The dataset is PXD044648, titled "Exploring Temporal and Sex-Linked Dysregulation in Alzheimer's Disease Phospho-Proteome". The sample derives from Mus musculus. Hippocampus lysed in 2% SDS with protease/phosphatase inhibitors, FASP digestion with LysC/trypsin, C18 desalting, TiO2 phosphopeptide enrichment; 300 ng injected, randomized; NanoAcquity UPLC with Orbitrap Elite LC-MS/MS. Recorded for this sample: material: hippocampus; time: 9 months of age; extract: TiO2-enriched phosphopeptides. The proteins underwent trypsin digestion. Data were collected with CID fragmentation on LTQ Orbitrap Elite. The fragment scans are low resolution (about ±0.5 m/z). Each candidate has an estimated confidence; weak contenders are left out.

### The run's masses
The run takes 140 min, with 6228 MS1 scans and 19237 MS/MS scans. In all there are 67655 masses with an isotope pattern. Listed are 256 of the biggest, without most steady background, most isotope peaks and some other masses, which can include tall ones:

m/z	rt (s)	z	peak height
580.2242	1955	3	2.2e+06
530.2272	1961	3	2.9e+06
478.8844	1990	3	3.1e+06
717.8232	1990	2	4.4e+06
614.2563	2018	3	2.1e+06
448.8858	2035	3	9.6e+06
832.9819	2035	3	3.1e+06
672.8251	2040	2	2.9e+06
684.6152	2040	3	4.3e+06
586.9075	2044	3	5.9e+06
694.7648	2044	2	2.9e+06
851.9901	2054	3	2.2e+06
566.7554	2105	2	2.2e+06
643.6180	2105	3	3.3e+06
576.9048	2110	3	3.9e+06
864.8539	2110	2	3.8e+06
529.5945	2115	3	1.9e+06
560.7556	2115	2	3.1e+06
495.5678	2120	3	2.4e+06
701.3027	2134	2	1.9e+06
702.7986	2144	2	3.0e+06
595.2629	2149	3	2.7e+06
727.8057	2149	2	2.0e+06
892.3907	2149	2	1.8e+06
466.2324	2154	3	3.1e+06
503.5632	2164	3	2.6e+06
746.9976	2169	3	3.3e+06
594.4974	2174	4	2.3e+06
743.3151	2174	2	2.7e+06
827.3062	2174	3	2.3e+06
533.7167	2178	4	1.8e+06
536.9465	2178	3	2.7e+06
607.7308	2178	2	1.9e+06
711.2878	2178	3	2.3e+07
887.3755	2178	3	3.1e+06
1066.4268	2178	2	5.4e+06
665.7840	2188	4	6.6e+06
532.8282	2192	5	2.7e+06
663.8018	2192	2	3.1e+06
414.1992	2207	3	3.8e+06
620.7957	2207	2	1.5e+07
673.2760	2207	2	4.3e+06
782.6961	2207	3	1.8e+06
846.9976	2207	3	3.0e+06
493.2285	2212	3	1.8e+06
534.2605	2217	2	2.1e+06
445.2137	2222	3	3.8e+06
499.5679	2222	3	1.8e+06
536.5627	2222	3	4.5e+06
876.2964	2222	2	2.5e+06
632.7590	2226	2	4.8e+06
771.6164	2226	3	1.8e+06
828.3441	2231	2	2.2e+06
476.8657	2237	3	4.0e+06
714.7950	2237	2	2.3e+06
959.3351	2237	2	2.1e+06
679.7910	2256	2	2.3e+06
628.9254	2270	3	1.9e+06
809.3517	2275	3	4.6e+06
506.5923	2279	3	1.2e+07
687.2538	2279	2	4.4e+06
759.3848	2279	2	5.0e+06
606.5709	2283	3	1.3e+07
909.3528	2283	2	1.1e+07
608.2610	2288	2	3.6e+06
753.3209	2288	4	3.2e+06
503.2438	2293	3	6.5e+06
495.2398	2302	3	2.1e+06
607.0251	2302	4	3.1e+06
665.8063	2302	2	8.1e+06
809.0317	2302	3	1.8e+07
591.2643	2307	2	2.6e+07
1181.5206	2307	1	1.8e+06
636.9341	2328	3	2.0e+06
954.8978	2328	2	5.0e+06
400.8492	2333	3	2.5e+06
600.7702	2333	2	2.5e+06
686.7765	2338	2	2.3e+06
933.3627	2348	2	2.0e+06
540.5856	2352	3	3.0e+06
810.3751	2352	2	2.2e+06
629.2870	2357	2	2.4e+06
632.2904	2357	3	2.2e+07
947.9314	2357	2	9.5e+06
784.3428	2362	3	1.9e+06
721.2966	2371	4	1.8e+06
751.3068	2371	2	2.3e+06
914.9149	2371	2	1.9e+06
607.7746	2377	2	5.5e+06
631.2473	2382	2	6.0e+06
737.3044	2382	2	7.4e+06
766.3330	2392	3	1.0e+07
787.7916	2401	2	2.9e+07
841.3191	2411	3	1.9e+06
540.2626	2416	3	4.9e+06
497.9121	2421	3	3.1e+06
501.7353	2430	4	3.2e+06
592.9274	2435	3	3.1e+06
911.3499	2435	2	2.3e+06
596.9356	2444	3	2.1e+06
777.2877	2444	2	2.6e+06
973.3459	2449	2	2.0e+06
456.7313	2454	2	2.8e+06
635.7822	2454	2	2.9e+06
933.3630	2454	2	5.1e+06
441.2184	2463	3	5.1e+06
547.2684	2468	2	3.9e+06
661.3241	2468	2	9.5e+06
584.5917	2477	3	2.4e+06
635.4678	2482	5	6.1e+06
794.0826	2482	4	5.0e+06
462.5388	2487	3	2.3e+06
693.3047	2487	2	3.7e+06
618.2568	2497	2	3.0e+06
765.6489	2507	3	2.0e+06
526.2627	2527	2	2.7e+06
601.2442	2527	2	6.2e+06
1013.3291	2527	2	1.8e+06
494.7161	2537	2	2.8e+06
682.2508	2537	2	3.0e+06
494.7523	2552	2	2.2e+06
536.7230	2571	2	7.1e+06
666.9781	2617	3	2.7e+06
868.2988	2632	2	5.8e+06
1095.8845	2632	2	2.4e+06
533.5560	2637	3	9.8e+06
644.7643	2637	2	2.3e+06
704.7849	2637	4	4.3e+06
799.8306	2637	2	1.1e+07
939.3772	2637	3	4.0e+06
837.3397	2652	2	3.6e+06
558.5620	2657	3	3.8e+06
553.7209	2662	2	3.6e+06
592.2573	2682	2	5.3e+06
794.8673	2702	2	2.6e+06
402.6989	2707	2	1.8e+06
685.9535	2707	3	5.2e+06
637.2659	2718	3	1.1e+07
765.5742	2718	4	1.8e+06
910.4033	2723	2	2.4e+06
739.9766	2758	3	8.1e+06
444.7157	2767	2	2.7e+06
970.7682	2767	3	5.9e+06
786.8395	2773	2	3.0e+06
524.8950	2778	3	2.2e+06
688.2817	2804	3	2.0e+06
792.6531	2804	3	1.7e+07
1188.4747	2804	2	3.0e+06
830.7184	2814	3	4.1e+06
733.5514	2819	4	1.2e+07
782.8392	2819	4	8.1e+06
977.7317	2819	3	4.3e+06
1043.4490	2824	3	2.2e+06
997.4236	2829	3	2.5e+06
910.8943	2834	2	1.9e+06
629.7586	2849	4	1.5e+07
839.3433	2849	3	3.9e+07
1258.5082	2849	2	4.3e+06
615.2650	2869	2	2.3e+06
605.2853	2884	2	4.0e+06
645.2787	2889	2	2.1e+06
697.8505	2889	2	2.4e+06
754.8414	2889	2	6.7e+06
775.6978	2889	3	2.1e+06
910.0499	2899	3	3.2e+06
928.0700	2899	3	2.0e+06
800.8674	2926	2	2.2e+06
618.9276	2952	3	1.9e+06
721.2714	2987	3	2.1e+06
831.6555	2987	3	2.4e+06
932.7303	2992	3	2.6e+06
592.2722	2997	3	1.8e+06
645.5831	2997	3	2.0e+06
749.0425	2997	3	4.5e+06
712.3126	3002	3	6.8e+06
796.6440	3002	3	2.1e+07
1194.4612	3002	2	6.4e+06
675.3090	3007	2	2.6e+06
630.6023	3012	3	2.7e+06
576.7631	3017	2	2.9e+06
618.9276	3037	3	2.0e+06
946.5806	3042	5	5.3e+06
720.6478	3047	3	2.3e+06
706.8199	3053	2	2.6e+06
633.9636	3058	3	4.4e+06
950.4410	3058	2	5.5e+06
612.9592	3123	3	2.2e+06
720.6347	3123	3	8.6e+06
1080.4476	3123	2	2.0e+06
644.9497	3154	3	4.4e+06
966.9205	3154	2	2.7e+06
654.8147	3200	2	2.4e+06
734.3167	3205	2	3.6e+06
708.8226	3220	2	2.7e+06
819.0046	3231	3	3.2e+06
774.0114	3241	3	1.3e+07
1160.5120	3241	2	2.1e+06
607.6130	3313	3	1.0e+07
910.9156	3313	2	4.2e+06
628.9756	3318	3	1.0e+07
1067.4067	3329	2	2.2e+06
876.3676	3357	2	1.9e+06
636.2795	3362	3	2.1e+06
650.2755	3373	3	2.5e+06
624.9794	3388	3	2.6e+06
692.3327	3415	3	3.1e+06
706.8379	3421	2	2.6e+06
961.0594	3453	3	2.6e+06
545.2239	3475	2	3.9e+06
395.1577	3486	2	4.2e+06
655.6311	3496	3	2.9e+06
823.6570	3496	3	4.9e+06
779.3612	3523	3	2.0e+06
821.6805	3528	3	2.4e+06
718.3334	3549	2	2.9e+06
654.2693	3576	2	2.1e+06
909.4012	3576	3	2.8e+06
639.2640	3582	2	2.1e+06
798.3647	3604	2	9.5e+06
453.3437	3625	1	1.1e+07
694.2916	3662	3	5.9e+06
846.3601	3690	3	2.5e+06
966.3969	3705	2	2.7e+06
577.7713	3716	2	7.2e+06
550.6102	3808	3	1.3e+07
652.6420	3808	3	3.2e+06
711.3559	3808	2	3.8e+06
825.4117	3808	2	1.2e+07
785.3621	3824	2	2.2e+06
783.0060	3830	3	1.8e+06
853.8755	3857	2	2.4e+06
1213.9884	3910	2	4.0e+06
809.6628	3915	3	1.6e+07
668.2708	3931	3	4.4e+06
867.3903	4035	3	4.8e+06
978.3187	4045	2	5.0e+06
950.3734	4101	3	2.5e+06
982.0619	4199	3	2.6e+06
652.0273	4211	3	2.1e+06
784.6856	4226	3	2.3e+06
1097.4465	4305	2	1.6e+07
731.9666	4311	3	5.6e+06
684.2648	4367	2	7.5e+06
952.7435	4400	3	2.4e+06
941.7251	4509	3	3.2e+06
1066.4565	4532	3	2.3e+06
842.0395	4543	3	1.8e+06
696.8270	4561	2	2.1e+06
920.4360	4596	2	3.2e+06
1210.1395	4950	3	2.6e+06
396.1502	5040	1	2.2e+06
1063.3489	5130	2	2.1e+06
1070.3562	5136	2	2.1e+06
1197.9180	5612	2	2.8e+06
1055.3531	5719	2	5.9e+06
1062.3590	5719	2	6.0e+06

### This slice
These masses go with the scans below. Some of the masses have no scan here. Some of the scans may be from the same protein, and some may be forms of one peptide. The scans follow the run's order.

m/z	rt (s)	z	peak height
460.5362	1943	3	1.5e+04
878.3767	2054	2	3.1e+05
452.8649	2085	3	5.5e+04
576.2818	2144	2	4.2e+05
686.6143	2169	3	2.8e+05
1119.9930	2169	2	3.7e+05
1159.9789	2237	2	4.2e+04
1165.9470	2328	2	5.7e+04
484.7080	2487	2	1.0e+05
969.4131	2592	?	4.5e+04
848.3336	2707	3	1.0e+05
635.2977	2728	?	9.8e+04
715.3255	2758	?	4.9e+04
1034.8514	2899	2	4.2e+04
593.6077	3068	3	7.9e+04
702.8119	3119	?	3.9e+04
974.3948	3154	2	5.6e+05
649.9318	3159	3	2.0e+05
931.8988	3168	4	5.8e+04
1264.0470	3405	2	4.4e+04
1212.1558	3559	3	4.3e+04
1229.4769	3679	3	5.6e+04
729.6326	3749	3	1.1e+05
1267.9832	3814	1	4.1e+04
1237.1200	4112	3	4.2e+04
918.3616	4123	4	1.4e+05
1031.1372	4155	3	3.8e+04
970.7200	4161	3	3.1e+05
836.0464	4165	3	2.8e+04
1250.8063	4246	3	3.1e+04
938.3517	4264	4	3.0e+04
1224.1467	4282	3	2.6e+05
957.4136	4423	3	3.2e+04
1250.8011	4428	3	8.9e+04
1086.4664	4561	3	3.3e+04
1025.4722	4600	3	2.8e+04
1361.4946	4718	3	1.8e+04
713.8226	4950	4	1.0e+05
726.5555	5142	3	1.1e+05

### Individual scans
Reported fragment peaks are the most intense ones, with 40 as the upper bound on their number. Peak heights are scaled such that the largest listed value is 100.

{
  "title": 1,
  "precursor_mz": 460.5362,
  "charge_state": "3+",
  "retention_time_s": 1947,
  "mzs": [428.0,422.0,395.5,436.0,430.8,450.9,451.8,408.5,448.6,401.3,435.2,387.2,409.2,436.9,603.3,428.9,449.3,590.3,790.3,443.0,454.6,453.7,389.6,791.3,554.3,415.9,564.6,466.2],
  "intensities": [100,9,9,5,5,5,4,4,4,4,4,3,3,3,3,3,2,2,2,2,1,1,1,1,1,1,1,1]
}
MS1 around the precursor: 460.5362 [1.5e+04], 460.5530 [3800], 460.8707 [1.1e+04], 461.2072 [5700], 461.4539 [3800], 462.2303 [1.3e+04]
Peptide: FM(+15.99)ITGGS(+79.97)LQDSK - 50% / FM(+15.99)IT(+79.97)GGSLQDSK - 25% / FM(+15.99)ITGGSLQDS(+79.97)K - 15%
Protein: Deoxyribonuclease TATDN1 (Tatdn1, Q6P8M1)
Fragment assignments (first sequence): 428.0: p-H3PO4+++, 395.5: b7++

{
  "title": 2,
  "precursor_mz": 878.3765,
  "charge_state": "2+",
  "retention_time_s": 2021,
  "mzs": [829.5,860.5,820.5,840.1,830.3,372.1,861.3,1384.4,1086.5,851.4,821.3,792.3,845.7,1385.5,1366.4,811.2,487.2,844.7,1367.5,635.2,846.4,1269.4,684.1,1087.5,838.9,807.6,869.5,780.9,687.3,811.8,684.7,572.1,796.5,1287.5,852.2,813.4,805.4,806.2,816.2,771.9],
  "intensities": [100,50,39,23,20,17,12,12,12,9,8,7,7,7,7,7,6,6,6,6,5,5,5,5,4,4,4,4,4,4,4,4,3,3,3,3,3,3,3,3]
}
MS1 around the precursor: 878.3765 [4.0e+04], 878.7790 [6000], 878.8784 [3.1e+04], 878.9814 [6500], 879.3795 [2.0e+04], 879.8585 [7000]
Peptide: ATTDNS(+79.97)PSSKAEDGPAK - 80%
Protein: Neuromodulin (Gap43, P06837), if the peptide is right
Fragment assignments: 829.5: p-H3PO4++, 372.1: y4, 1384.4: b13, 1086.5: y11, 792.3: y15++, 1385.5: b13 isotope, 1366.4: b13-H2O, 487.2: y5, 1269.4: b12, 1087.5: y11 isotope, 869.5: p-H2O++, 687.3: y7, 572.1: b6-H3PO4

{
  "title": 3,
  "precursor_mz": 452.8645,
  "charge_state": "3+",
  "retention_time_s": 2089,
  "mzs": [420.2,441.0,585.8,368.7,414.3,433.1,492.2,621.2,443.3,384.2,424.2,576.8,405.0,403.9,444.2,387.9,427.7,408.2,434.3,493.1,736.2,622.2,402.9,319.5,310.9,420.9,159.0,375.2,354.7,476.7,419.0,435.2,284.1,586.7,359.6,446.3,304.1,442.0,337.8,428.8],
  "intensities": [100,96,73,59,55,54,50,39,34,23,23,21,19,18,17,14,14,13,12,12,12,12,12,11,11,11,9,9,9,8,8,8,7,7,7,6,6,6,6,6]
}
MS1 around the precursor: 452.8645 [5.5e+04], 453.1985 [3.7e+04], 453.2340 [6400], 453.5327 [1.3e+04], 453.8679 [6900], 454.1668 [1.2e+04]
Peptide: SVRS(+79.97)PEESTER - 95% / S(+79.97)VRSPEESTER - 5%
Protein: Ncoa7 protein (Ncoa7, B9EIW5)
Fragment assignments (first sequence): 420.2: p-H3PO4+++, 585.8: y9++, 368.7: b6++, 433.1: b7++, 492.2: y4, 621.2: y5, 384.2: b7-H3PO4++, 424.2: y7++ or b7-H2O++, 576.8: y9-H2O++, 405.0: y3, 427.7: b8-H3PO4++, 736.2: b6, 622.2: y5 isotope, 319.5: b6-H3PO4++, 310.9: y5++, 159.0: a2, 476.7: b8++, 359.6: b6-H2O++

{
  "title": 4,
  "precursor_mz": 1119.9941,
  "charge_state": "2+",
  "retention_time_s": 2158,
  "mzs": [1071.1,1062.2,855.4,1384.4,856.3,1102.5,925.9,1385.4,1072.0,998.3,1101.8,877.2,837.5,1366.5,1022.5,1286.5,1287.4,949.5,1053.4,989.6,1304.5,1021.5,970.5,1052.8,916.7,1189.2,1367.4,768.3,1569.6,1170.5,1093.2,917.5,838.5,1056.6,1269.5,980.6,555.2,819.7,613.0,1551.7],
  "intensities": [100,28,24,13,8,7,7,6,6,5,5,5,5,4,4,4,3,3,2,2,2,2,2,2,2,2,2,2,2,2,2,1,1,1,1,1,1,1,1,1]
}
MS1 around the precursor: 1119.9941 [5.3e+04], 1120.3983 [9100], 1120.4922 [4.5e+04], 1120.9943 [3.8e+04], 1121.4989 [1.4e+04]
Peptide: ATTDNS(+79.97)PSSKAEDGPAKEEPK - 75% / ATTDNSPS(+79.97)SKAEDGPAKEEPK - 5% / ATTDNSPSS(+79.97)KAEDGPAKEEPK - 5%
Protein: Neuromodulin (Gap43, P06837)
Fragment assignments (first sequence): 1071.1: p-H3PO4++, 855.4: y8, 1384.4: b13, 856.3: y8 isotope, 925.9: y17++, 1385.4: b13 isotope, 877.2: y17-H3PO4++, 837.5: y8-H2O, 1366.5: b13-H2O, 1286.5: b13-H3PO4, 1287.4: b13-H3PO4 isotope, 949.5: b19-H3PO4++, 970.5: y9, 838.5: y8-H2O isotope, 1269.5: b12

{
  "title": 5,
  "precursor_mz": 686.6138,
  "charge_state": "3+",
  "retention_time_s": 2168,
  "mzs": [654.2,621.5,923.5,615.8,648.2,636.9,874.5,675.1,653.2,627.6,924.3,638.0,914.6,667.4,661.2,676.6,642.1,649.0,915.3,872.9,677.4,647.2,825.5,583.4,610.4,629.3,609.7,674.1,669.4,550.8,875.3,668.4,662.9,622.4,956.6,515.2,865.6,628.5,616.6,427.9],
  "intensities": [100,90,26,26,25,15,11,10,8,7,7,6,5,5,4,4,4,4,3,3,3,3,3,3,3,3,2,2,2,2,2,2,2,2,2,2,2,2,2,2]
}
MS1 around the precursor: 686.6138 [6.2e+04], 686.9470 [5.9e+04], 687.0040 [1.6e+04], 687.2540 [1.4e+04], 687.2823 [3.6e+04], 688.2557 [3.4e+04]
Peptide: LVTGDRNNS(+79.97)S(+79.97)C(+57.02)RNYNK - 45% / LVT(+79.97)GDRNNSS(+79.97)C(+57.02)RNYNK - 15% / LVT(+79.97)GDRNNS(+79.97)SC(+57.02)RNYNK - 15% / LVTGDRNNSS(+79.97)C(+57.02)RNY(+79.97)NK - 10%
Protein: Gap junction alpha-1 protein (Gja1, P23242), if the peptide is right
Fragment assignments (first sequence): 654.2: p-H3PO4+++, 923.5: y14++ or y7-H3PO4, 874.5: y14-H3PO4++, 872.9: y13++

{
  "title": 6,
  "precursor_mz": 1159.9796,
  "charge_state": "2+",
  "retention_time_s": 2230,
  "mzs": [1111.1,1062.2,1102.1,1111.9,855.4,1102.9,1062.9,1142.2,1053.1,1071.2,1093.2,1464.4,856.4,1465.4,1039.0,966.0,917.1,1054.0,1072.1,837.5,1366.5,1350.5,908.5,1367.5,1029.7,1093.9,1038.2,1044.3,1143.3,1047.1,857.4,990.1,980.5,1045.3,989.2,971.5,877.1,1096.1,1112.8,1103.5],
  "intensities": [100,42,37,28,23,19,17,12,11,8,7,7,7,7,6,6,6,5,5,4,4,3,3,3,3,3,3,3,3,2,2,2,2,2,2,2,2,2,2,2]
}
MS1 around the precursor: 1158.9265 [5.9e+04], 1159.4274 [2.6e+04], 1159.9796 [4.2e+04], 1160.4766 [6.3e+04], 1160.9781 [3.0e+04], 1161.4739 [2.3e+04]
Peptide: ATTDNS(+79.97)PSS(+79.97)KAEDGPAKEEPK - 55% / ATTDNS(+79.97)PS(+79.97)SKAEDGPAKEEPK - 25% / ATTDNSPS(+79.97)S(+79.97)KAEDGPAKEEPK - 5%
Protein: Neuromodulin (Gap43, P06837), if the peptide is right
Fragment assignments (first sequence): 1111.1: p-H3PO4++, 855.4: y8, 1464.4: b13, 856.4: y8 isotope, 1465.4: b13 isotope, 966.0: y17++, 1366.5: b13-H3PO4

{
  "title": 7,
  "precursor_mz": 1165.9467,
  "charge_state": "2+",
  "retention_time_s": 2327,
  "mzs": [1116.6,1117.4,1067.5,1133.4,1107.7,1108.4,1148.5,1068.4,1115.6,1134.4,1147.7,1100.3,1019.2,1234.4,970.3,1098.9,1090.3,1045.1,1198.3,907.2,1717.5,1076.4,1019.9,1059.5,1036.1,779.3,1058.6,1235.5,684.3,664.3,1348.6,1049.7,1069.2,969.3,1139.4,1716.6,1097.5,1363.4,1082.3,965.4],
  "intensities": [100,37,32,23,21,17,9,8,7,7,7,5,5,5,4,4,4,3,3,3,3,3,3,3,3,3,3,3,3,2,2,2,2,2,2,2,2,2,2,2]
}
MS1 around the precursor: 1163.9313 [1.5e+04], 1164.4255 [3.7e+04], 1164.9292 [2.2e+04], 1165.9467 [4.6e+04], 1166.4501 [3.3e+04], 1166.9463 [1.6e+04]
Peptide: LEEQDS(+79.97)GGSNTPEQDDTSEGR - 70% / LEEQDSGGS(+79.97)NTPEQDDTSEGR - 30%
Protein: Microtubule-associated serine/threonine-protein kinase 1 (Mast1, Q9R1L5)
Fragment assignments (first sequence): 1116.6: p-H3PO4++, 1133.4: y10, 1134.4: y10 isotope, 1100.3: b11-H3PO4, 1234.4: y11, 1198.3: b11, 907.2: y8, 779.3: y7, 1235.5: y11 isotope, 684.3: b6-H3PO4, 664.3: y6, 1348.6: y12, 1716.6: y16, 965.4: b9-H2O

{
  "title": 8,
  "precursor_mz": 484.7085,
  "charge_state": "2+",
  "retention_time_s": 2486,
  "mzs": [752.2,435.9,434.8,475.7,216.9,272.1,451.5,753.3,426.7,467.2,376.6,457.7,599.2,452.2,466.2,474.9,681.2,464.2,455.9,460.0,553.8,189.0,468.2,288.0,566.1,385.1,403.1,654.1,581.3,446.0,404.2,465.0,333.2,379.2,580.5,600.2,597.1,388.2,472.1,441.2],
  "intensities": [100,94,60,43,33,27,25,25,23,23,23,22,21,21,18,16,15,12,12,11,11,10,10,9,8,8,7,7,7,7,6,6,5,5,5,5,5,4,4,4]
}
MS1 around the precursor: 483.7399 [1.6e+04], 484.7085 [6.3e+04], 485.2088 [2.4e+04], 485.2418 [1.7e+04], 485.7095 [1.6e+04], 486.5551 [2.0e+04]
Peptide: SEADT(+79.97)LPR - 99%
Protein: Hepatic and glial cell adhesion molecule (Hepacam, Q640R3)
Fragment assignments: 752.2: y6, 435.9: p-H3PO4++, 475.7: p-H2O++, 216.9: b2, 272.1: y2, 753.3: y6 isotope, 376.6: y6++, 599.2: b6-H3PO4, 681.2: y5, 189.0: a2, 288.0: b3, 566.1: y4, 403.1: b4, 600.2: b6-H3PO4 isotope, 441.2: y7++

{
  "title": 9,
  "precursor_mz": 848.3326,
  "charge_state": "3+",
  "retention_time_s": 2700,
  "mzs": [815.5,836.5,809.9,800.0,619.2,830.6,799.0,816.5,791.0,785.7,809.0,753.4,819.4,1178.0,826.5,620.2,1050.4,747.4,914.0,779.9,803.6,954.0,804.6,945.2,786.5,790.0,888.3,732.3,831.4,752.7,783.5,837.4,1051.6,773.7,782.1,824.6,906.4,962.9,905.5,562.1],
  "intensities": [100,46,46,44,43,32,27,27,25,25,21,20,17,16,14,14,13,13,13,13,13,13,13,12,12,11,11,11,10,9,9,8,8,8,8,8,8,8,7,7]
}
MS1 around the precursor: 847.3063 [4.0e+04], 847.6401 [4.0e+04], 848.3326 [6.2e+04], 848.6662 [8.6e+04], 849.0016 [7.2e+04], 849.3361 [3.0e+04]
Peptide: ST(+79.97)PESGES(+79.97)DKESVGSSSLGNEGSR - 15% / ST(+79.97)PES(+79.97)GESDKESVGSSSLGNEGSR - 15% / STPES(+79.97)GESDKES(+79.97)VGSSSLGNEGSR - 10% / S(+79.97)TPESGES(+79.97)DKESVGSSSLGNEGSR - 10%
Protein: OTU domain-containing protein 7B (Otud7b, B2RUR8), if the peptide is right
Fragment assignments (first sequence): 815.5: p-H3PO4+++, 619.2: y6, 819.4: y8 or b15++, 620.2: y6 isotope, 1050.4: y11, 747.4: y15++ or b13++, 914.0: b18-H3PO4++, 888.3: y17++ or y9-H2O, 732.3: y7, 1051.6: y11 isotope, 962.9: b18++, 562.1: y5

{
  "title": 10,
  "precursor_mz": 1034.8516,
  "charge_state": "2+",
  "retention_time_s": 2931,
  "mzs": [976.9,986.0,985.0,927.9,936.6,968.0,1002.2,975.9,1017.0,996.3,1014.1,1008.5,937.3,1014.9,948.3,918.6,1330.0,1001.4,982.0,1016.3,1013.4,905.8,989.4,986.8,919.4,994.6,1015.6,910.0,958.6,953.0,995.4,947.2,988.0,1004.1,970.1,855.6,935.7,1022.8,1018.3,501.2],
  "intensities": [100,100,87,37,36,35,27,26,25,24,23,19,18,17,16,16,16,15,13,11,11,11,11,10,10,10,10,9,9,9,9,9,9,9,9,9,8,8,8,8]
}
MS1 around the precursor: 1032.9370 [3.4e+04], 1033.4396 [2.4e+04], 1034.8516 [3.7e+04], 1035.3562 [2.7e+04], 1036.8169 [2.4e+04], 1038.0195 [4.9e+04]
Peptide: no peptide assigned

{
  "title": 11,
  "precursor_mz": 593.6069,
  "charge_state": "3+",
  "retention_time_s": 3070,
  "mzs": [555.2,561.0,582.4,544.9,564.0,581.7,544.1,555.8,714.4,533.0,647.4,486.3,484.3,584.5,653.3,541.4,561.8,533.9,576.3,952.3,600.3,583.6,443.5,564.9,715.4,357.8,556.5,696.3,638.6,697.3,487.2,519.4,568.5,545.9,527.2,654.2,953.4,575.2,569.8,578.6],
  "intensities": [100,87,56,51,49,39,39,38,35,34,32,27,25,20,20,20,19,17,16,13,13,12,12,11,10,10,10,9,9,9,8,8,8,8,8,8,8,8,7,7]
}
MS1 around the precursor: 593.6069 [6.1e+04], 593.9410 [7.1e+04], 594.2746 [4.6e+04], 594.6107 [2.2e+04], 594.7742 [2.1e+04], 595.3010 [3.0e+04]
Peptide: RT(+79.97)ESVPSDINNPVDR - 70% / RTES(+79.97)VPSDINNPVDR - 20%
Protein: Kinase suppressor of Ras 1 (Ksr1, Q61097)
Fragment assignments (first sequence): 561.0: p-H3PO4+++, 564.0: y10++, 714.4: y6, 533.0: b9++, 647.4: b11++, 486.3: y4, 484.3: b9-H3PO4++, 653.3: b5, 541.4: b10-H3PO4++, 952.3: b8, 600.3: y5, 715.4: y6 isotope, 357.8: y6++, 487.2: y4 isotope, 654.2: b5 isotope, 953.4: b8 isotope

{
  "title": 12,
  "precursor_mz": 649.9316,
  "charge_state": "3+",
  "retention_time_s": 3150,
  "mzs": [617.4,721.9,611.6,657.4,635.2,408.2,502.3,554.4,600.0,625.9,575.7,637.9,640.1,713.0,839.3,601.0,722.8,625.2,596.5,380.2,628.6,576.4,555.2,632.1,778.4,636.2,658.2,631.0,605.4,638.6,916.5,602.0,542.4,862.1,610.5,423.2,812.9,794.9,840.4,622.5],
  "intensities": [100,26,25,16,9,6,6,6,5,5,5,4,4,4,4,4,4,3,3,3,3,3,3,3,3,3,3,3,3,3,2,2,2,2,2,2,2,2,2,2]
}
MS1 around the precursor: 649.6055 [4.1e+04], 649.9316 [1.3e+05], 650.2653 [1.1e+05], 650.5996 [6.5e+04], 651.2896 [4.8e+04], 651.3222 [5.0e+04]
Peptide: (-17.03)-QNS(+79.97)LEYM(+15.99)DQNDDRLK - 90%
Protein: Hepatic and glial cell adhesion molecule (Hepacam, Q640R3)
Fragment assignments: 617.4: p-H3PO4+++, 721.9: y11++, 657.4: y10++, 635.2: b5, 408.2: b4-H3PO4, 502.3: y8++, 778.4: y12++, 636.2: b5 isotope, 862.1: y13++

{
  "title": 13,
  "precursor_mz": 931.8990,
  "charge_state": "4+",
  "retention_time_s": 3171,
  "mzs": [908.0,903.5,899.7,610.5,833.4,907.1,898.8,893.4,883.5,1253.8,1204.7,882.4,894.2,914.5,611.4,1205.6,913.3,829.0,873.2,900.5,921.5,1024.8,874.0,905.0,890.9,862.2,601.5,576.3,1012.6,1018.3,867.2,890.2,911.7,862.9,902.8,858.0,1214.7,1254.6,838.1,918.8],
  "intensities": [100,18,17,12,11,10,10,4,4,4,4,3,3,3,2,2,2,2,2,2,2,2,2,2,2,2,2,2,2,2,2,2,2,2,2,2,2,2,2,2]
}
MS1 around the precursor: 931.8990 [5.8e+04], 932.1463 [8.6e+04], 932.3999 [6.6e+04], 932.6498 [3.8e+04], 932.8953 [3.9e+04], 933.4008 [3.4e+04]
Peptide: S(+79.97)LDGAEFSRPASVSENHDAGPEGDKREDDAESGGR - 15% / SLDGAEFSRPASVS(+79.97)ENHDAGPEGDKREDDAESGGR - 15% / SLDGAEFSRPAS(+79.97)VSENHDAGPEGDKREDDAESGGR - 10% / SLDGAEFS(+79.97)RPASVSENHDAGPEGDKREDDAESGGR - 10%
Protein: Band 4.1-like protein 1 (Epb41l1, Q9Z2H5), if the peptide is right
Fragment assignments (first sequence): 610.5: y11++, 1253.8: b24++, 1204.7: b24-H3PO4++

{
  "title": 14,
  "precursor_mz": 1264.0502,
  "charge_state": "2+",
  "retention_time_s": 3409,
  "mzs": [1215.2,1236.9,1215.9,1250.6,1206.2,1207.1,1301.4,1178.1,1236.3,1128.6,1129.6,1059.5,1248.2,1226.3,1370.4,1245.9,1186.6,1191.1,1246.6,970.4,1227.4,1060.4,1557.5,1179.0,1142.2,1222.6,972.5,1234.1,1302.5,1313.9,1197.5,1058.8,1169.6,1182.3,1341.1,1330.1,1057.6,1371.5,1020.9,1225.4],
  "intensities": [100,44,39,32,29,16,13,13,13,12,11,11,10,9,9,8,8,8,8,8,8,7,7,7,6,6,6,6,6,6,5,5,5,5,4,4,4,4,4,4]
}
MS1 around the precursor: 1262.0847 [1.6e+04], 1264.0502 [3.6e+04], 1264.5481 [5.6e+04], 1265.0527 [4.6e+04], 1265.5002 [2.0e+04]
Peptide: GDAAGDKLELSEDS(+79.97)PNSEQELDK - 80% / GDAAGDKLELSEDSPNS(+79.97)EQELDK - 5%
Protein: Sickle tail protein (Skt, A2AQ25)
Fragment assignments (first sequence): 1215.2: p-H3PO4++, 1301.4: b13, 1178.1: y21++, 1128.6: y10-H3PO4, 1059.5: y9, 1226.3: y10, 1370.4: b14-H3PO4, 970.4: b10, 1227.4: y10 isotope, 1060.4: y9 isotope, 1557.5: y13, 1302.5: b13 isotope, 1057.6: b11, 1371.5: b14-H3PO4 isotope, 1020.9: y17++

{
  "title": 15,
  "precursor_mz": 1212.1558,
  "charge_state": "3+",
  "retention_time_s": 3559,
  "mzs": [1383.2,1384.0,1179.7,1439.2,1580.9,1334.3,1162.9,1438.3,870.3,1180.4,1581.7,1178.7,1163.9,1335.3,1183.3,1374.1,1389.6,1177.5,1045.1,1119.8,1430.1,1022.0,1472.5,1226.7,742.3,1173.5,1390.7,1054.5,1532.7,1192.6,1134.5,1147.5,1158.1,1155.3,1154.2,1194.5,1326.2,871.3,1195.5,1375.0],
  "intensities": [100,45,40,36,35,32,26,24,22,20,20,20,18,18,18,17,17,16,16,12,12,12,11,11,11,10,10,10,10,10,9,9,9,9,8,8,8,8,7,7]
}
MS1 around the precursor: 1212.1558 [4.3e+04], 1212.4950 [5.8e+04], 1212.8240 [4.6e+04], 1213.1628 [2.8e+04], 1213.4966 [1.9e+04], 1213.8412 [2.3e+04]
Peptide: VMDEPAVQPSEPVS(+79.97)PSC(+57.02)DYDTETDEAKEDDAK - 80%
Protein: Diacylglycerol kinase eta (Dgkh, D3YXJ0), if the peptide is right
Fragment assignments: 1383.2: y24++, 1179.7: p-H3PO4+++, 1580.9: y28++, 1334.3: y23++ or y24-H3PO4++, 870.3: b8, 1183.3: b11, 1374.1: y24-H2O++, 1177.5: y21-H3PO4++, 1045.1: y18++, 1430.1: b25++, 1022.0: y27+++, 1226.7: y21++, 742.3: b7, 1054.5: b10, 871.3: b8 isotope

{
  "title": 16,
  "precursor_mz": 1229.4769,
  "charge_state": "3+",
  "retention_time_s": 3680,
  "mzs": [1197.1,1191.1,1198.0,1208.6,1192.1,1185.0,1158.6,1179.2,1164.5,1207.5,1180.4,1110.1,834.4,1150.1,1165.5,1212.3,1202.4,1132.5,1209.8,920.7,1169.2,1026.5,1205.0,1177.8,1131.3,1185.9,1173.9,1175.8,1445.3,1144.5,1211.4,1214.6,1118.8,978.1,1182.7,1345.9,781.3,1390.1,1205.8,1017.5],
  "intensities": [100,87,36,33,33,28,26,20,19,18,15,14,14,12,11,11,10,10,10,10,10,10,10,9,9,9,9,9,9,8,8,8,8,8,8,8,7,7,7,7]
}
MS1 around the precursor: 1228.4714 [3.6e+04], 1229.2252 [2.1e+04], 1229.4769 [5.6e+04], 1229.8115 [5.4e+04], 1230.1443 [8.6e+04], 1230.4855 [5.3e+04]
Peptide: GPSSQEDESGGLEDS(+79.97)PDRGAC(+57.02)ST(+79.97)PEM(+15.99)PQFESVK - 20% / GPS(+79.97)SQEDESGGLEDS(+79.97)PDRGAC(+57.02)STPEM(+15.99)PQFESVK - 15% / GPSS(+79.97)QEDESGGLEDS(+79.97)PDRGAC(+57.02)STPEM(+15.99)PQFESVK - 15% / GPSSQEDESGGLEDS(+79.97)PDRGAC(+57.02)S(+79.97)TPEM(+15.99)PQFESVK - 10%
Protein: Band 4.1-like protein 1 (Epb41l1, Q9Z2H5), if the peptide is right
Fragment assignments (first sequence): 1197.1: p-H3PO4+++, 1158.6: y20-H3PO4++, 1207.5: y10 or y20++, 834.4: y7, 1150.1: y19++ or b22++, 1026.5: b20++, 1144.5: b12

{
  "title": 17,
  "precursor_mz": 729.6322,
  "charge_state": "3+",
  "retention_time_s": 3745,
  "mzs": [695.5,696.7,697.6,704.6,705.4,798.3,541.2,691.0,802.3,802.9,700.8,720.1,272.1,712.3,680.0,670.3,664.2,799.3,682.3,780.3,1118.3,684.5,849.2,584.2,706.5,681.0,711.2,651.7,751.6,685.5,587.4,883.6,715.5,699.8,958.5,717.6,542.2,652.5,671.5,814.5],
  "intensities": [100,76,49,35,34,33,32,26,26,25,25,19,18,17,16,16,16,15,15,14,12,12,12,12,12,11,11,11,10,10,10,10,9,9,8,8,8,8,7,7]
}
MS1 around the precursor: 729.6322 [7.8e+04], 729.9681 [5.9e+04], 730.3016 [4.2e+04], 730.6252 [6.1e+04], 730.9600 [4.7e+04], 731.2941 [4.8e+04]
Peptide: SSS(+79.97)EITLSEC(+57.02)DVEEPGDPR - 45% / SS(+79.97)SEITLSEC(+57.02)DVEEPGDPR - 45% / S(+79.97)SSEITLSEC(+57.02)DVEEPGDPR - 10%
Protein: Signal-induced proliferation-associated 1-like protein 3 (Sipa1l3, G3X9J0)
Fragment assignments (first sequence): 695.5: y12++, 696.7: p-H3PO4+++, 798.3: b7, 541.2: y5, 802.3: y14++, 272.1: y2, 670.3: y6, 799.3: y7, 780.3: b7-H2O, 584.2: b5, 651.7: y11++, 587.4: y10++ or b6-H3PO4, 958.5: b17++, 542.2: y5 isotope, 671.5: y6 isotope

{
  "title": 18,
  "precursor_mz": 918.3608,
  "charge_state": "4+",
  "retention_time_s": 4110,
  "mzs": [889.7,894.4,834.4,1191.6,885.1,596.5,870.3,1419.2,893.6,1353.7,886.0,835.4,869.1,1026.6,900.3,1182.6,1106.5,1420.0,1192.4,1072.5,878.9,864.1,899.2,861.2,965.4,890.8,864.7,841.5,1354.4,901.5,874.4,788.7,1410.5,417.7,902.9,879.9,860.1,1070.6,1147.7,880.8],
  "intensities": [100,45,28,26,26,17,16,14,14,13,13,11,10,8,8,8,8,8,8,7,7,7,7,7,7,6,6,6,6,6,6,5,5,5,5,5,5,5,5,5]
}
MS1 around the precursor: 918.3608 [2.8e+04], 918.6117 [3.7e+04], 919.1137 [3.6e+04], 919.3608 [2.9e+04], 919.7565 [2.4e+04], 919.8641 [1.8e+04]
Peptide: GPSSQEDESGGLEDS(+79.97)PDRGAC(+57.02)ST(+79.97)PEMPQFESVK - 20% / GPSSQEDESGGLEDS(+79.97)PDRGAC(+57.02)S(+79.97)TPEMPQFESVK - 15% / GPSS(+79.97)QEDESGGLEDS(+79.97)PDRGAC(+57.02)STPEMPQFESVK - 10% / GPS(+79.97)SQEDESGGLEDS(+79.97)PDRGAC(+57.02)STPEMPQFESVK - 10%
Protein: Band 4.1-like protein 1 (Epb41l1, Q9Z2H5), if the peptide is right
Fragment assignments (first sequence): 834.4: y7, 1191.6: y10, 596.5: y10++, 1419.2: b26++, 1353.7: b25++, 1026.6: b20++, 900.3: b9-NH3, 1106.5: b21++, 899.2: b9-H2O, 965.4: y8, 901.5: b9-NH3 isotope, 874.4: y15++, 417.7: y7++

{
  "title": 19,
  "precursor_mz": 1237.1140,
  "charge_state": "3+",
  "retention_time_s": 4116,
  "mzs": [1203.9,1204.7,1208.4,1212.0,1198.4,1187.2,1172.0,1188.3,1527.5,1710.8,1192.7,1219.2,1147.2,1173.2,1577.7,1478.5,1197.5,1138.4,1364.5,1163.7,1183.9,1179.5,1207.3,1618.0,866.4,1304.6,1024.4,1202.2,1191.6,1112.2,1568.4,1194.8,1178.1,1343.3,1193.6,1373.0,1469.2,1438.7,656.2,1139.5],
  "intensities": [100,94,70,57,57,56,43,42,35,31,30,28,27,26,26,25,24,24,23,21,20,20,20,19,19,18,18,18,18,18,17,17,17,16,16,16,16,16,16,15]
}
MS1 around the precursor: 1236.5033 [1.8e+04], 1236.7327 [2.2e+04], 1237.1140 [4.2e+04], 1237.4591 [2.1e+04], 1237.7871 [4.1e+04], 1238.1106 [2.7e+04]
Peptide: VS(+79.97)TEGSDQEKDEDDGS(+79.97)ES(+79.97)EEEYSAPLPTPAPSS - 10% / VSTEGS(+79.97)DQEKDEDDGS(+79.97)ES(+79.97)EEEYSAPLPTPAPSS - 10% / VS(+79.97)TEGS(+79.97)DQEKDEDDGSES(+79.97)EEEYSAPLPTPAPSS - 10% / VS(+79.97)TEGS(+79.97)DQEKDEDDGS(+79.97)ESEEEYSAPLPTPAPSS - 10%
Protein: Peptidyl-glycine alpha-amidating monooxygenase (Pam, P97467), if the peptide is right
Fragment assignments (first sequence): 1527.5: b26++, 1710.8: b30++, 1577.7: b28-H3PO4++, 1478.5: b26-H3PO4++, 1197.5: b20++, 1364.5: y25-H3PO4++, 866.4: y9, 1024.4: y11, 1343.3: b22++, 656.2: y7

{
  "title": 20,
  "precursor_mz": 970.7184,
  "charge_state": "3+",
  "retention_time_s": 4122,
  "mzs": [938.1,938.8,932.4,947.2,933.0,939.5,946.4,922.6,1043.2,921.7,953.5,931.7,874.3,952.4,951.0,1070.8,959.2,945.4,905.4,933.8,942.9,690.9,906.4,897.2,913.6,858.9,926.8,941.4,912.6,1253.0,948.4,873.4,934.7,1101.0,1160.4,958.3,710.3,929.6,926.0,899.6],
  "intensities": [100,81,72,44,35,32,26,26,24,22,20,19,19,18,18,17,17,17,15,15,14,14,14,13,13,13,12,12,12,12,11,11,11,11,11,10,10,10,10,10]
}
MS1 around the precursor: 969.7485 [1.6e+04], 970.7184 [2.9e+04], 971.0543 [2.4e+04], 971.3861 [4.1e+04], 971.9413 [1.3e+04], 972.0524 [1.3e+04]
Peptide: MGQAGS(+79.97)TIS(+79.97)NSHAQPFDFPDDSQNAK - 40% / MGQAGS(+79.97)T(+79.97)ISNSHAQPFDFPDDSQNAK - 20% / MGQAGS(+79.97)TISNS(+79.97)HAQPFDFPDDSQNAK - 20% / MGQAGST(+79.97)IS(+79.97)NSHAQPFDFPDDSQNAK - 5%
Protein: Gap junction alpha-1 protein (Gja1, P23242)
Fragment assignments (first sequence): 938.1: p-H3PO4+++, 1043.2: y18++, 874.3: y8, 945.4: b17++, 690.9: y12++, 858.9: y15++

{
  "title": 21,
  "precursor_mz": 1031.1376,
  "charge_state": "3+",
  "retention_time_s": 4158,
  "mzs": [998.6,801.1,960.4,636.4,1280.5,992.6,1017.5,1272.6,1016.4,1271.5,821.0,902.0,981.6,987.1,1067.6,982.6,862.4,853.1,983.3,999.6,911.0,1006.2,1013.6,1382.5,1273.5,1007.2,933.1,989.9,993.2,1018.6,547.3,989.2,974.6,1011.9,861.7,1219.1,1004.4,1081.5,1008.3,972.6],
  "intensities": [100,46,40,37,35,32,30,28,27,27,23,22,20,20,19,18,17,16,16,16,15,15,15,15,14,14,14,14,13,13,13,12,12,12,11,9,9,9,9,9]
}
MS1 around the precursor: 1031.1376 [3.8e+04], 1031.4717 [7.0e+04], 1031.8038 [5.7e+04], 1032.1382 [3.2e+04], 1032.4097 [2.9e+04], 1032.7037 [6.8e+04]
Peptide: EESLAREDSPLGS(+79.97)PGSQPGTPDEQPVFGK - 75% / EESLAREDS(+79.97)PLGSPGSQPGTPDEQPVFGK - 10%
Protein: Ermin (Ermn, Q5EBJ4)
Fragment assignments (first sequence): 998.6: p-H3PO4+++, 636.4: y12++, 1017.5: b9, 1272.6: b25-H3PO4++ or y24-H2O++, 1016.4: y9, 1271.5: y12, 821.0: y16++, 902.0: b17-H2O++, 911.0: b17++, 1382.5: y13-NH3, 933.1: y18++, 989.9: y19++ or b20-H3PO4++, 1018.6: b9 isotope, 547.3: y5, 1081.5: y21++

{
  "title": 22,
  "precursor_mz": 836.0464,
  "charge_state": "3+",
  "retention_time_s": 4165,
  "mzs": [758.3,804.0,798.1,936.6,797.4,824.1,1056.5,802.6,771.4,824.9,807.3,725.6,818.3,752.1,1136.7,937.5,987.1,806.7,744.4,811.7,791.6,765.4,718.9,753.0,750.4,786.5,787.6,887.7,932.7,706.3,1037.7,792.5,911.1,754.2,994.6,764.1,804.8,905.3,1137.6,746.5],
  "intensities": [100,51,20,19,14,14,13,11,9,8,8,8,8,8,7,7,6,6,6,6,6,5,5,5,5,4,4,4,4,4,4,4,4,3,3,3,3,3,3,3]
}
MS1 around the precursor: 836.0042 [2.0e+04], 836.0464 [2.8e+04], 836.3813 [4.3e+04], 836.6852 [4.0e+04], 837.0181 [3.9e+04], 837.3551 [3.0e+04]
Peptide: YAPTTTPS(+79.97)PEDGFEVQPLHPDK - 85%
Protein: Sodium- and chloride-dependent glycine transporter 1 (Slc6a9, P28571)
Fragment assignments: 758.3: y20+++, 936.6: y16++, 987.1: y17++, 706.3: y6

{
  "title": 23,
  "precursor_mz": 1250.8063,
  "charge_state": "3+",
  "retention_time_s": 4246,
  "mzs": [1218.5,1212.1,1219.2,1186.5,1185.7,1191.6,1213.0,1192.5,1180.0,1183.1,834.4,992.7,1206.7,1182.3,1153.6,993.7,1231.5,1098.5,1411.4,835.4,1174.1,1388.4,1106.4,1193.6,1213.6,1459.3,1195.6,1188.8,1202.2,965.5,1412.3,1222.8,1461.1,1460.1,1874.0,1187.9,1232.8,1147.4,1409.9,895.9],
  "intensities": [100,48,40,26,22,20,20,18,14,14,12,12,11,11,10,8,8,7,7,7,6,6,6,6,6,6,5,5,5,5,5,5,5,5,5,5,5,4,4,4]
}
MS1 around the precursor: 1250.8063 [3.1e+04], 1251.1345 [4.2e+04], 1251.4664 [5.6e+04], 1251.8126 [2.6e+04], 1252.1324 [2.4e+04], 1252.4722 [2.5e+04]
Peptide: GPSSQEDESGGLEDS(+79.97)PDRGAC(+57.02)S(+79.97)T(+79.97)PEMPQFESVK - 60% / GPSSQEDES(+79.97)GGLEDSPDRGAC(+57.02)S(+79.97)T(+79.97)PEMPQFESVK - 5%
Protein: Band 4.1-like protein 1 (Epb41l1, Q9Z2H5), if the peptide is right
Fragment assignments (first sequence): 1218.5: p-H3PO4+++, 1191.6: y10, 1192.5: y10 isotope, 834.4: y7, 992.7: y16++, 1182.3: y19++, 1231.5: b23-H3PO4++, 1098.5: y18++, 1388.4: b14, 1106.4: b21++, 965.5: y8, 1461.1: y25++, 1409.9: b26-H3PO4++

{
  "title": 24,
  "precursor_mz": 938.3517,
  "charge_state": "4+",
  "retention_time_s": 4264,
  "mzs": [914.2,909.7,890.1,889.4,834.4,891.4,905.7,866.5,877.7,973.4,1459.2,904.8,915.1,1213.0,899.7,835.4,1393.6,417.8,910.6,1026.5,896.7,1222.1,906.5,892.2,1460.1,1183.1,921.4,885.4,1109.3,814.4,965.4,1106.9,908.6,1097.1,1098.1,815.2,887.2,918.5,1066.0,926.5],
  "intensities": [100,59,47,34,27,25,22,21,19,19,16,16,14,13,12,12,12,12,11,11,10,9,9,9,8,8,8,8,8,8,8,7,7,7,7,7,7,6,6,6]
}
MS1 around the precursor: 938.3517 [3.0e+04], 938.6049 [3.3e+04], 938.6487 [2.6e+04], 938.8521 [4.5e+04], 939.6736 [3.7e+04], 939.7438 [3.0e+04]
Peptide: unassigned

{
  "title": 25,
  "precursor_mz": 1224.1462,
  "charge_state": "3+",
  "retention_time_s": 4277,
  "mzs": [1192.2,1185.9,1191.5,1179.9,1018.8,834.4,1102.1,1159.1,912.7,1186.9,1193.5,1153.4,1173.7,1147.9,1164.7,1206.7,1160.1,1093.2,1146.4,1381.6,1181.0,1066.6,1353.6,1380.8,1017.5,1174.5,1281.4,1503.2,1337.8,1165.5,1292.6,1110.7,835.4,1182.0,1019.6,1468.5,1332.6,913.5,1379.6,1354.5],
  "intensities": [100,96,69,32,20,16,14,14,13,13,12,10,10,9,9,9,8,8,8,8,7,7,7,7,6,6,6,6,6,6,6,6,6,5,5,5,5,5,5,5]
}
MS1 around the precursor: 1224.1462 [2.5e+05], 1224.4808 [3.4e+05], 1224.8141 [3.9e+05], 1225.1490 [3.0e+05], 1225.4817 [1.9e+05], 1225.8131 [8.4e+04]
Peptide: GPS(+79.97)SQEDESGGLEDS(+79.97)PDRGAC(+57.02)STPEMPQFESVK - 40% / GPSS(+79.97)QEDESGGLEDS(+79.97)PDRGAC(+57.02)STPEMPQFESVK - 40% / GPSSQEDES(+79.97)GGLEDS(+79.97)PDRGAC(+57.02)STPEMPQFESVK - 10%
Protein: Band 4.1-like protein 1 (Epb41l1, Q9Z2H5)
Fragment assignments (first sequence): 1018.8: y18++, 834.4: y7, 1102.1: y19++, 912.7: y16++, 1146.4: b21++, 1066.6: b20++, 1017.5: b20-H3PO4++, 1503.2: y27++, 1337.8: y24++, 1292.6: y11, 1110.7: y20-H3PO4++, 835.4: y7 isotope, 1468.5: b14, 1379.6: y12

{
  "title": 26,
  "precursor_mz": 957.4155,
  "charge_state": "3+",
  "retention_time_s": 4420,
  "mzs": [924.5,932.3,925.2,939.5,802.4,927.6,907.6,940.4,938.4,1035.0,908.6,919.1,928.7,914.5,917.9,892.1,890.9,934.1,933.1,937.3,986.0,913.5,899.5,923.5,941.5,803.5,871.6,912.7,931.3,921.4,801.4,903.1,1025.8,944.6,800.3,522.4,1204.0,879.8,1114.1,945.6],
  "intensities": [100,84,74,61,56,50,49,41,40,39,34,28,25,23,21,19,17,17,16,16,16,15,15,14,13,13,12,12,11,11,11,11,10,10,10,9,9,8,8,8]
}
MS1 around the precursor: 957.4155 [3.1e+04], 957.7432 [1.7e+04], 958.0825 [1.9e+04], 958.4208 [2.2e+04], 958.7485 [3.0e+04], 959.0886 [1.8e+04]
Peptide: VPPGIGPAIPEEDTVES(+79.97)ASDES(+79.97)LGESK - 15% / VPPGIGPAIPEEDTVES(+79.97)ASDESLGES(+79.97)K - 15% / VPPGIGPAIPEEDT(+79.97)VESASDES(+79.97)LGESK - 5% / VPPGIGPAIPEEDT(+79.97)VESASDESLGES(+79.97)K - 5%
Protein: Diacylglycerol kinase eta (Dgkh, D3YXJ0), if the peptide is right
Fragment assignments (first sequence): 924.5: p-H3PO4+++, 802.4: b9, 1035.0: y18++, 899.5: b10, 803.5: b9 isotope, 871.6: b18-H3PO4++, 801.4: b16++, 944.6: y8, 1204.0: y22++

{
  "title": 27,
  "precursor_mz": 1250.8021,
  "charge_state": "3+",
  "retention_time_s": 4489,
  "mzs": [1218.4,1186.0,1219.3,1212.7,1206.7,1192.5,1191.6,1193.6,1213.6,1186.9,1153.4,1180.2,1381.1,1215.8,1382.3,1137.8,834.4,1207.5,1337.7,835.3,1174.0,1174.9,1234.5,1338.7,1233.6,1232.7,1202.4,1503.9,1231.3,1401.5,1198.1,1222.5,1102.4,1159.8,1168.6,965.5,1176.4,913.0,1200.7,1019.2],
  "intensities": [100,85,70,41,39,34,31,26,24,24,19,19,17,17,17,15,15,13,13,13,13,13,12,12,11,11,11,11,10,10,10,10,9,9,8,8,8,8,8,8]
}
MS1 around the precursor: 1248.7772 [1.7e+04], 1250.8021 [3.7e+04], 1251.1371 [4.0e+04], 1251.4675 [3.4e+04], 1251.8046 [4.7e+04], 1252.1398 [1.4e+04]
Peptide: GPS(+79.97)S(+79.97)QEDESGGLEDS(+79.97)PDRGAC(+57.02)STPEMPQFESVK - 20% / GPS(+79.97)S(+79.97)QEDESGGLEDSPDRGAC(+57.02)ST(+79.97)PEMPQFESVK - 15% / GPS(+79.97)S(+79.97)QEDESGGLEDSPDRGAC(+57.02)S(+79.97)TPEMPQFESVK - 5% / GPS(+79.97)SQEDESGGLEDS(+79.97)PDRGAC(+57.02)ST(+79.97)PEMPQFESVK - 5%
Protein: Band 4.1-like protein 1 (Epb41l1, Q9Z2H5), if the peptide is right
Fragment assignments (first sequence): 1218.4: p-H3PO4+++, 1186.0: b21++, 1191.6: y10, 1381.1: y25++, 834.4: y7, 1337.7: y24++, 1102.4: y19++, 1159.8: y20++, 965.5: y8

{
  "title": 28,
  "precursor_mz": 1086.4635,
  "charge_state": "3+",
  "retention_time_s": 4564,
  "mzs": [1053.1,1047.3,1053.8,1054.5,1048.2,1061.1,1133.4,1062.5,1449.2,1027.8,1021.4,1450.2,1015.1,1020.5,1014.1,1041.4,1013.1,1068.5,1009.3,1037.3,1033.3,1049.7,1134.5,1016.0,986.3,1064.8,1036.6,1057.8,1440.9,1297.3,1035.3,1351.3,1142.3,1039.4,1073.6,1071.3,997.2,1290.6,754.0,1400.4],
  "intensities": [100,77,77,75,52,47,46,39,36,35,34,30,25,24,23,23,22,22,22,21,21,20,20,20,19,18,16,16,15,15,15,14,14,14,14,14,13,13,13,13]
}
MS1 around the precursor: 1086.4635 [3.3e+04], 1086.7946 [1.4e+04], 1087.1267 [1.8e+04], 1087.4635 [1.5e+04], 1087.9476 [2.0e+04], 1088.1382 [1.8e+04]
Peptide: DPFPDVVRLEEQDSGGSNT(+79.97)PEQDDTSEGR at M+1 - 20% / DPFPDVVRLEEQDSGGS(+79.97)NTPEQDDTSEGR at M+1 - 20% / DPFPDVVRLEEQDS(+79.97)GGSNTPEQDDTSEGR at M+1 - 20%
Protein: Microtubule-associated serine/threonine-protein kinase 1 (Mast1, Q9R1L5), if the peptide is right
Fragment assignments (first sequence): 1053.1: p-H3PO4+++, 1133.4: y10, 1062.5: b19++, 1449.2: y26++, 1134.5: y10 isotope, 1297.3: b23++, 1039.4: b9, 1400.4: y25++ or y26-H3PO4++

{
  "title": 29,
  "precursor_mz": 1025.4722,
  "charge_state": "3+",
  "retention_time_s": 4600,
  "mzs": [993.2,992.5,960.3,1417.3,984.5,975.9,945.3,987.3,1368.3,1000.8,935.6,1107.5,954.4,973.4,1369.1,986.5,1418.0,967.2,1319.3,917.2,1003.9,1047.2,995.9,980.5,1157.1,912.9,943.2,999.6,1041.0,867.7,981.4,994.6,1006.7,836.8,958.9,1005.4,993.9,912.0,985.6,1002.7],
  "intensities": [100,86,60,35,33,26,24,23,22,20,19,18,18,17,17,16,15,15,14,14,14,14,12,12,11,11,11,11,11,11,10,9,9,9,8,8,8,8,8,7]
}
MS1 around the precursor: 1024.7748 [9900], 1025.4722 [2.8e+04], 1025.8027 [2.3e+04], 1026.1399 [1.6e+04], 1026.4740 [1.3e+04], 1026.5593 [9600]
Peptide: IKPVTENLVLPS(+79.97)HTGFC(+57.02)QSSGDEALS(+79.97)K - 25% / IKPVTENLVLPS(+79.97)HTGFC(+57.02)QSS(+79.97)GDEALSK - 15% / IKPVTENLVLPSHT(+79.97)GFC(+57.02)QSSGDEALS(+79.97)K - 10% / IKPVTENLVLPS(+79.97)HTGFC(+57.02)QS(+79.97)SGDEALSK - 10%
Protein: Transcriptional regulator ATRX (Atrx, Q61687), if the peptide is right
Fragment assignments (first sequence): 993.2: p-H3PO4+++, 1417.3: y25++, 984.5: y17++, 945.3: y25+++, 987.3: b17++, 935.6: y17-H3PO4++ or y16++, 973.4: y9, 1319.3: y23++, 1041.0: y18++, 994.6: b9, 1002.7: b18-H3PO4++

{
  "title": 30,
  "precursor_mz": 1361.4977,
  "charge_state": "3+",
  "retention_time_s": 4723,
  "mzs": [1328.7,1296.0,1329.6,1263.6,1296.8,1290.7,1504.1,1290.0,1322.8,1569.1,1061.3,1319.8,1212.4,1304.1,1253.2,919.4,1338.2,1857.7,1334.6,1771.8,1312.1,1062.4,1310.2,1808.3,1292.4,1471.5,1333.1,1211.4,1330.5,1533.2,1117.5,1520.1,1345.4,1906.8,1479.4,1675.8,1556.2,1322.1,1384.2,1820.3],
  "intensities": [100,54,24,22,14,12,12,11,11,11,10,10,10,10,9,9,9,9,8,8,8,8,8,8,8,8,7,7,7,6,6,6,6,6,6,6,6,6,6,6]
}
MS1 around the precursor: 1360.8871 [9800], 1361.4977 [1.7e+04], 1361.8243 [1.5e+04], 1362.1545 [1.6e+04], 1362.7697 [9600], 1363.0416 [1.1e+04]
Peptide: not identified

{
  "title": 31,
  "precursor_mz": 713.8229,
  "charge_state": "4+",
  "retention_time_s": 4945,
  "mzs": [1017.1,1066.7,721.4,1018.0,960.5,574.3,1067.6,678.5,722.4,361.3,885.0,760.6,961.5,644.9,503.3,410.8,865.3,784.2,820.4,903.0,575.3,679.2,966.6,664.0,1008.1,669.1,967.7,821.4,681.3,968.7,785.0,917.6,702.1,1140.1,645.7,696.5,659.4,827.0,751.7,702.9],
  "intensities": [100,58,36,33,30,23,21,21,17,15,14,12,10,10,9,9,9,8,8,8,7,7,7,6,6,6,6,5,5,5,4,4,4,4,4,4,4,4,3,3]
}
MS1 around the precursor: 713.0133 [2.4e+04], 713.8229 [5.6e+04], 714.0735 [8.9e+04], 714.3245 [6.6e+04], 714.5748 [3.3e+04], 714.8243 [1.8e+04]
Peptide: S(+79.97)LPELDRDKSDS(+79.97)ETEGLVFAQDLK - 20% / S(+79.97)LPELDRDKS(+79.97)DSETEGLVFAQDLK - 20% / SLPELDRDKS(+79.97)DS(+79.97)ETEGLVFAQDLK - 15% / S(+79.97)LPELDRDKSDSET(+79.97)EGLVFAQDLK - 10%
Protein: Band 4.1-like protein 1 (Epb41l1, Q9Z2H5), if the peptide is right
Fragment assignments (first sequence): 1017.1: b17++, 1066.7: b18++, 721.4: y6, 960.5: b16++, 574.3: y5, 678.5: b17+++, 722.4: y6 isotope, 361.3: y6++, 760.6: b19+++, 503.3: y4, 410.8: y7++, 865.3: b22+++, 784.2: b20+++, 820.4: y7, 575.3: y5 isotope, 821.4: y7 isotope, 1140.1: b19++

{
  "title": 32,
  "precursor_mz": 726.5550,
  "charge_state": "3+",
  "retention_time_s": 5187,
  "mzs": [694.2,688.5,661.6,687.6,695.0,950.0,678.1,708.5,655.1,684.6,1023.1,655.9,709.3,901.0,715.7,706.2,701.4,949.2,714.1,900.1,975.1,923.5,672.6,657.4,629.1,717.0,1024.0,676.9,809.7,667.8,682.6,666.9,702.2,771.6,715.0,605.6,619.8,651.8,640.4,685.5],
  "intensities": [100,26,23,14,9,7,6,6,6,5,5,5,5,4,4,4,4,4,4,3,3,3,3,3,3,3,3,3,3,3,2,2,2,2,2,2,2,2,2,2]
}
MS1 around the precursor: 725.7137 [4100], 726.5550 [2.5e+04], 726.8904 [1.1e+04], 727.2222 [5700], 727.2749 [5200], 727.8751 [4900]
Peptide: no confident match

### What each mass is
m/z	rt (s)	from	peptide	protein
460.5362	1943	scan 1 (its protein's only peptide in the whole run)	FM(+15.99)ITGGS(+79.97)LQDSK (site uncertain)	Tatdn1 (rests on one peptide)
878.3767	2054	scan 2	ATTDNS(+79.97)PSSKAEDGPAK (uncertain)	Gap43, if the peptide is right
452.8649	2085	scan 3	SVRS(+79.97)PEESTER (site uncertain)	Ncoa7
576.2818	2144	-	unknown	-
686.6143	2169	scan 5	LVTGDRNNS(+79.97)S(+79.97)C(+57.02)RNYNK (only a guess)	Gja1, if the peptide is right
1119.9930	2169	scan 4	ATTDNS(+79.97)PSSKAEDGPAKEEPK (site uncertain)	Gap43
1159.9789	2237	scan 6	ATTDNS(+79.97)PSS(+79.97)KAEDGPAKEEPK (uncertain)	Gap43, if the peptide is right
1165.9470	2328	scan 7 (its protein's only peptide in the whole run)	LEEQDS(+79.97)GGSNTPEQDDTSEGR (site uncertain)	Mast1 (rests on one peptide)
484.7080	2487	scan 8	SEADT(+79.97)LPR	Hepacam
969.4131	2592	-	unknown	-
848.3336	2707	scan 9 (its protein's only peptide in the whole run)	ST(+79.97)PESGES(+79.97)DKESVGSSSLGNEGSR (only a guess)	Otud7b, if the peptide is right (rests on one peptide)
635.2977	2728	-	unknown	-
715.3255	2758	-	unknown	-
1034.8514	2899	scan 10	unknown	-
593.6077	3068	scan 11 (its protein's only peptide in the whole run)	RT(+79.97)ESVPSDINNPVDR (site uncertain)	Ksr1 (rests on one peptide)
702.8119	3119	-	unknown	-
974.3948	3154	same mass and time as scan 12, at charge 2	(-17.03)-QNS(+79.97)LEYM(+15.99)DQNDDRLK	Hepacam
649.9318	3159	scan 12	(-17.03)-QNS(+79.97)LEYM(+15.99)DQNDDRLK	Hepacam
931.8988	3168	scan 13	S(+79.97)LDGAEFSRPASVSENHDAGPEGDKREDDAESGGR (only a guess)	Epb41l1, if the peptide is right
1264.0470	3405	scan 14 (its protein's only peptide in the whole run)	GDAAGDKLELSEDS(+79.97)PNSEQELDK (site uncertain)	Skt (rests on one peptide)
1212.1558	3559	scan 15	VMDEPAVQPSEPVS(+79.97)PSC(+57.02)DYDTETDEAKEDDAK (uncertain)	Dgkh, if the peptide is right
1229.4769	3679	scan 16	GPSSQEDESGGLEDS(+79.97)PDRGAC(+57.02)ST(+79.97)PEM(+15.99)PQFESVK (only a guess)	Epb41l1, if the peptide is right
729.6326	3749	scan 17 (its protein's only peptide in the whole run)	SSS(+79.97)EITLSEC(+57.02)DVEEPGDPR (site uncertain)	Sipa1l3 (rests on one peptide)
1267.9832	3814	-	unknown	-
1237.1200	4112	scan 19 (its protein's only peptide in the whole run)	VS(+79.97)TEGSDQEKDEDDGS(+79.97)ES(+79.97)EEEYSAPLPTPAPSS (only a guess)	Pam, if the peptide is right (rests on one peptide)
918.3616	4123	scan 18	GPSSQEDESGGLEDS(+79.97)PDRGAC(+57.02)ST(+79.97)PEMPQFESVK (only a guess)	Epb41l1, if the peptide is right
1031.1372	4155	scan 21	EESLAREDSPLGS(+79.97)PGSQPGTPDEQPVFGK (site uncertain)	Ermn
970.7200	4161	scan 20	MGQAGS(+79.97)TIS(+79.97)NSHAQPFDFPDDSQNAK (site uncertain)	Gja1
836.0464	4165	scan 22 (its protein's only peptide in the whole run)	YAPTTTPS(+79.97)PEDGFEVQPLHPDK	Slc6a9 (rests on one peptide)
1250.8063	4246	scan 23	GPSSQEDESGGLEDS(+79.97)PDRGAC(+57.02)S(+79.97)T(+79.97)PEMPQFESVK (uncertain)	Epb41l1, if the peptide is right
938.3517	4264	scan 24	unknown	-
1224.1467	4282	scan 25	GPS(+79.97)SQEDESGGLEDS(+79.97)PDRGAC(+57.02)STPEMPQFESVK (site uncertain)	Epb41l1
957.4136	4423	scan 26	VPPGIGPAIPEEDTVES(+79.97)ASDES(+79.97)LGESK (only a guess)	Dgkh, if the peptide is right
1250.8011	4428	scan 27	GPS(+79.97)S(+79.97)QEDESGGLEDS(+79.97)PDRGAC(+57.02)STPEMPQFESVK (only a guess)	Epb41l1, if the peptide is right
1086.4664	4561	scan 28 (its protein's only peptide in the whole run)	DPFPDVVRLEEQDSGGSNT(+79.97)PEQDDTSEGR at M+1 (only a guess)	Mast1, if the peptide is right (rests on one peptide)
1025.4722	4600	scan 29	IKPVTENLVLPS(+79.97)HTGFC(+57.02)QSSGDEALS(+79.97)K (only a guess)	Atrx, if the peptide is right
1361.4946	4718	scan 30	unknown	-
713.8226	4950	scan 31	S(+79.97)LPELDRDKSDS(+79.97)ETEGLVFAQDLK (only a guess)	Epb41l1, if the peptide is right
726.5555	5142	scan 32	unknown	-

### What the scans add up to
- Scans 8 and 12: 2 peptides of Hepatic and glial cell adhesion molecule (Hepacam, Q640R3). These scans cover residues 278-300 of its 418 residues.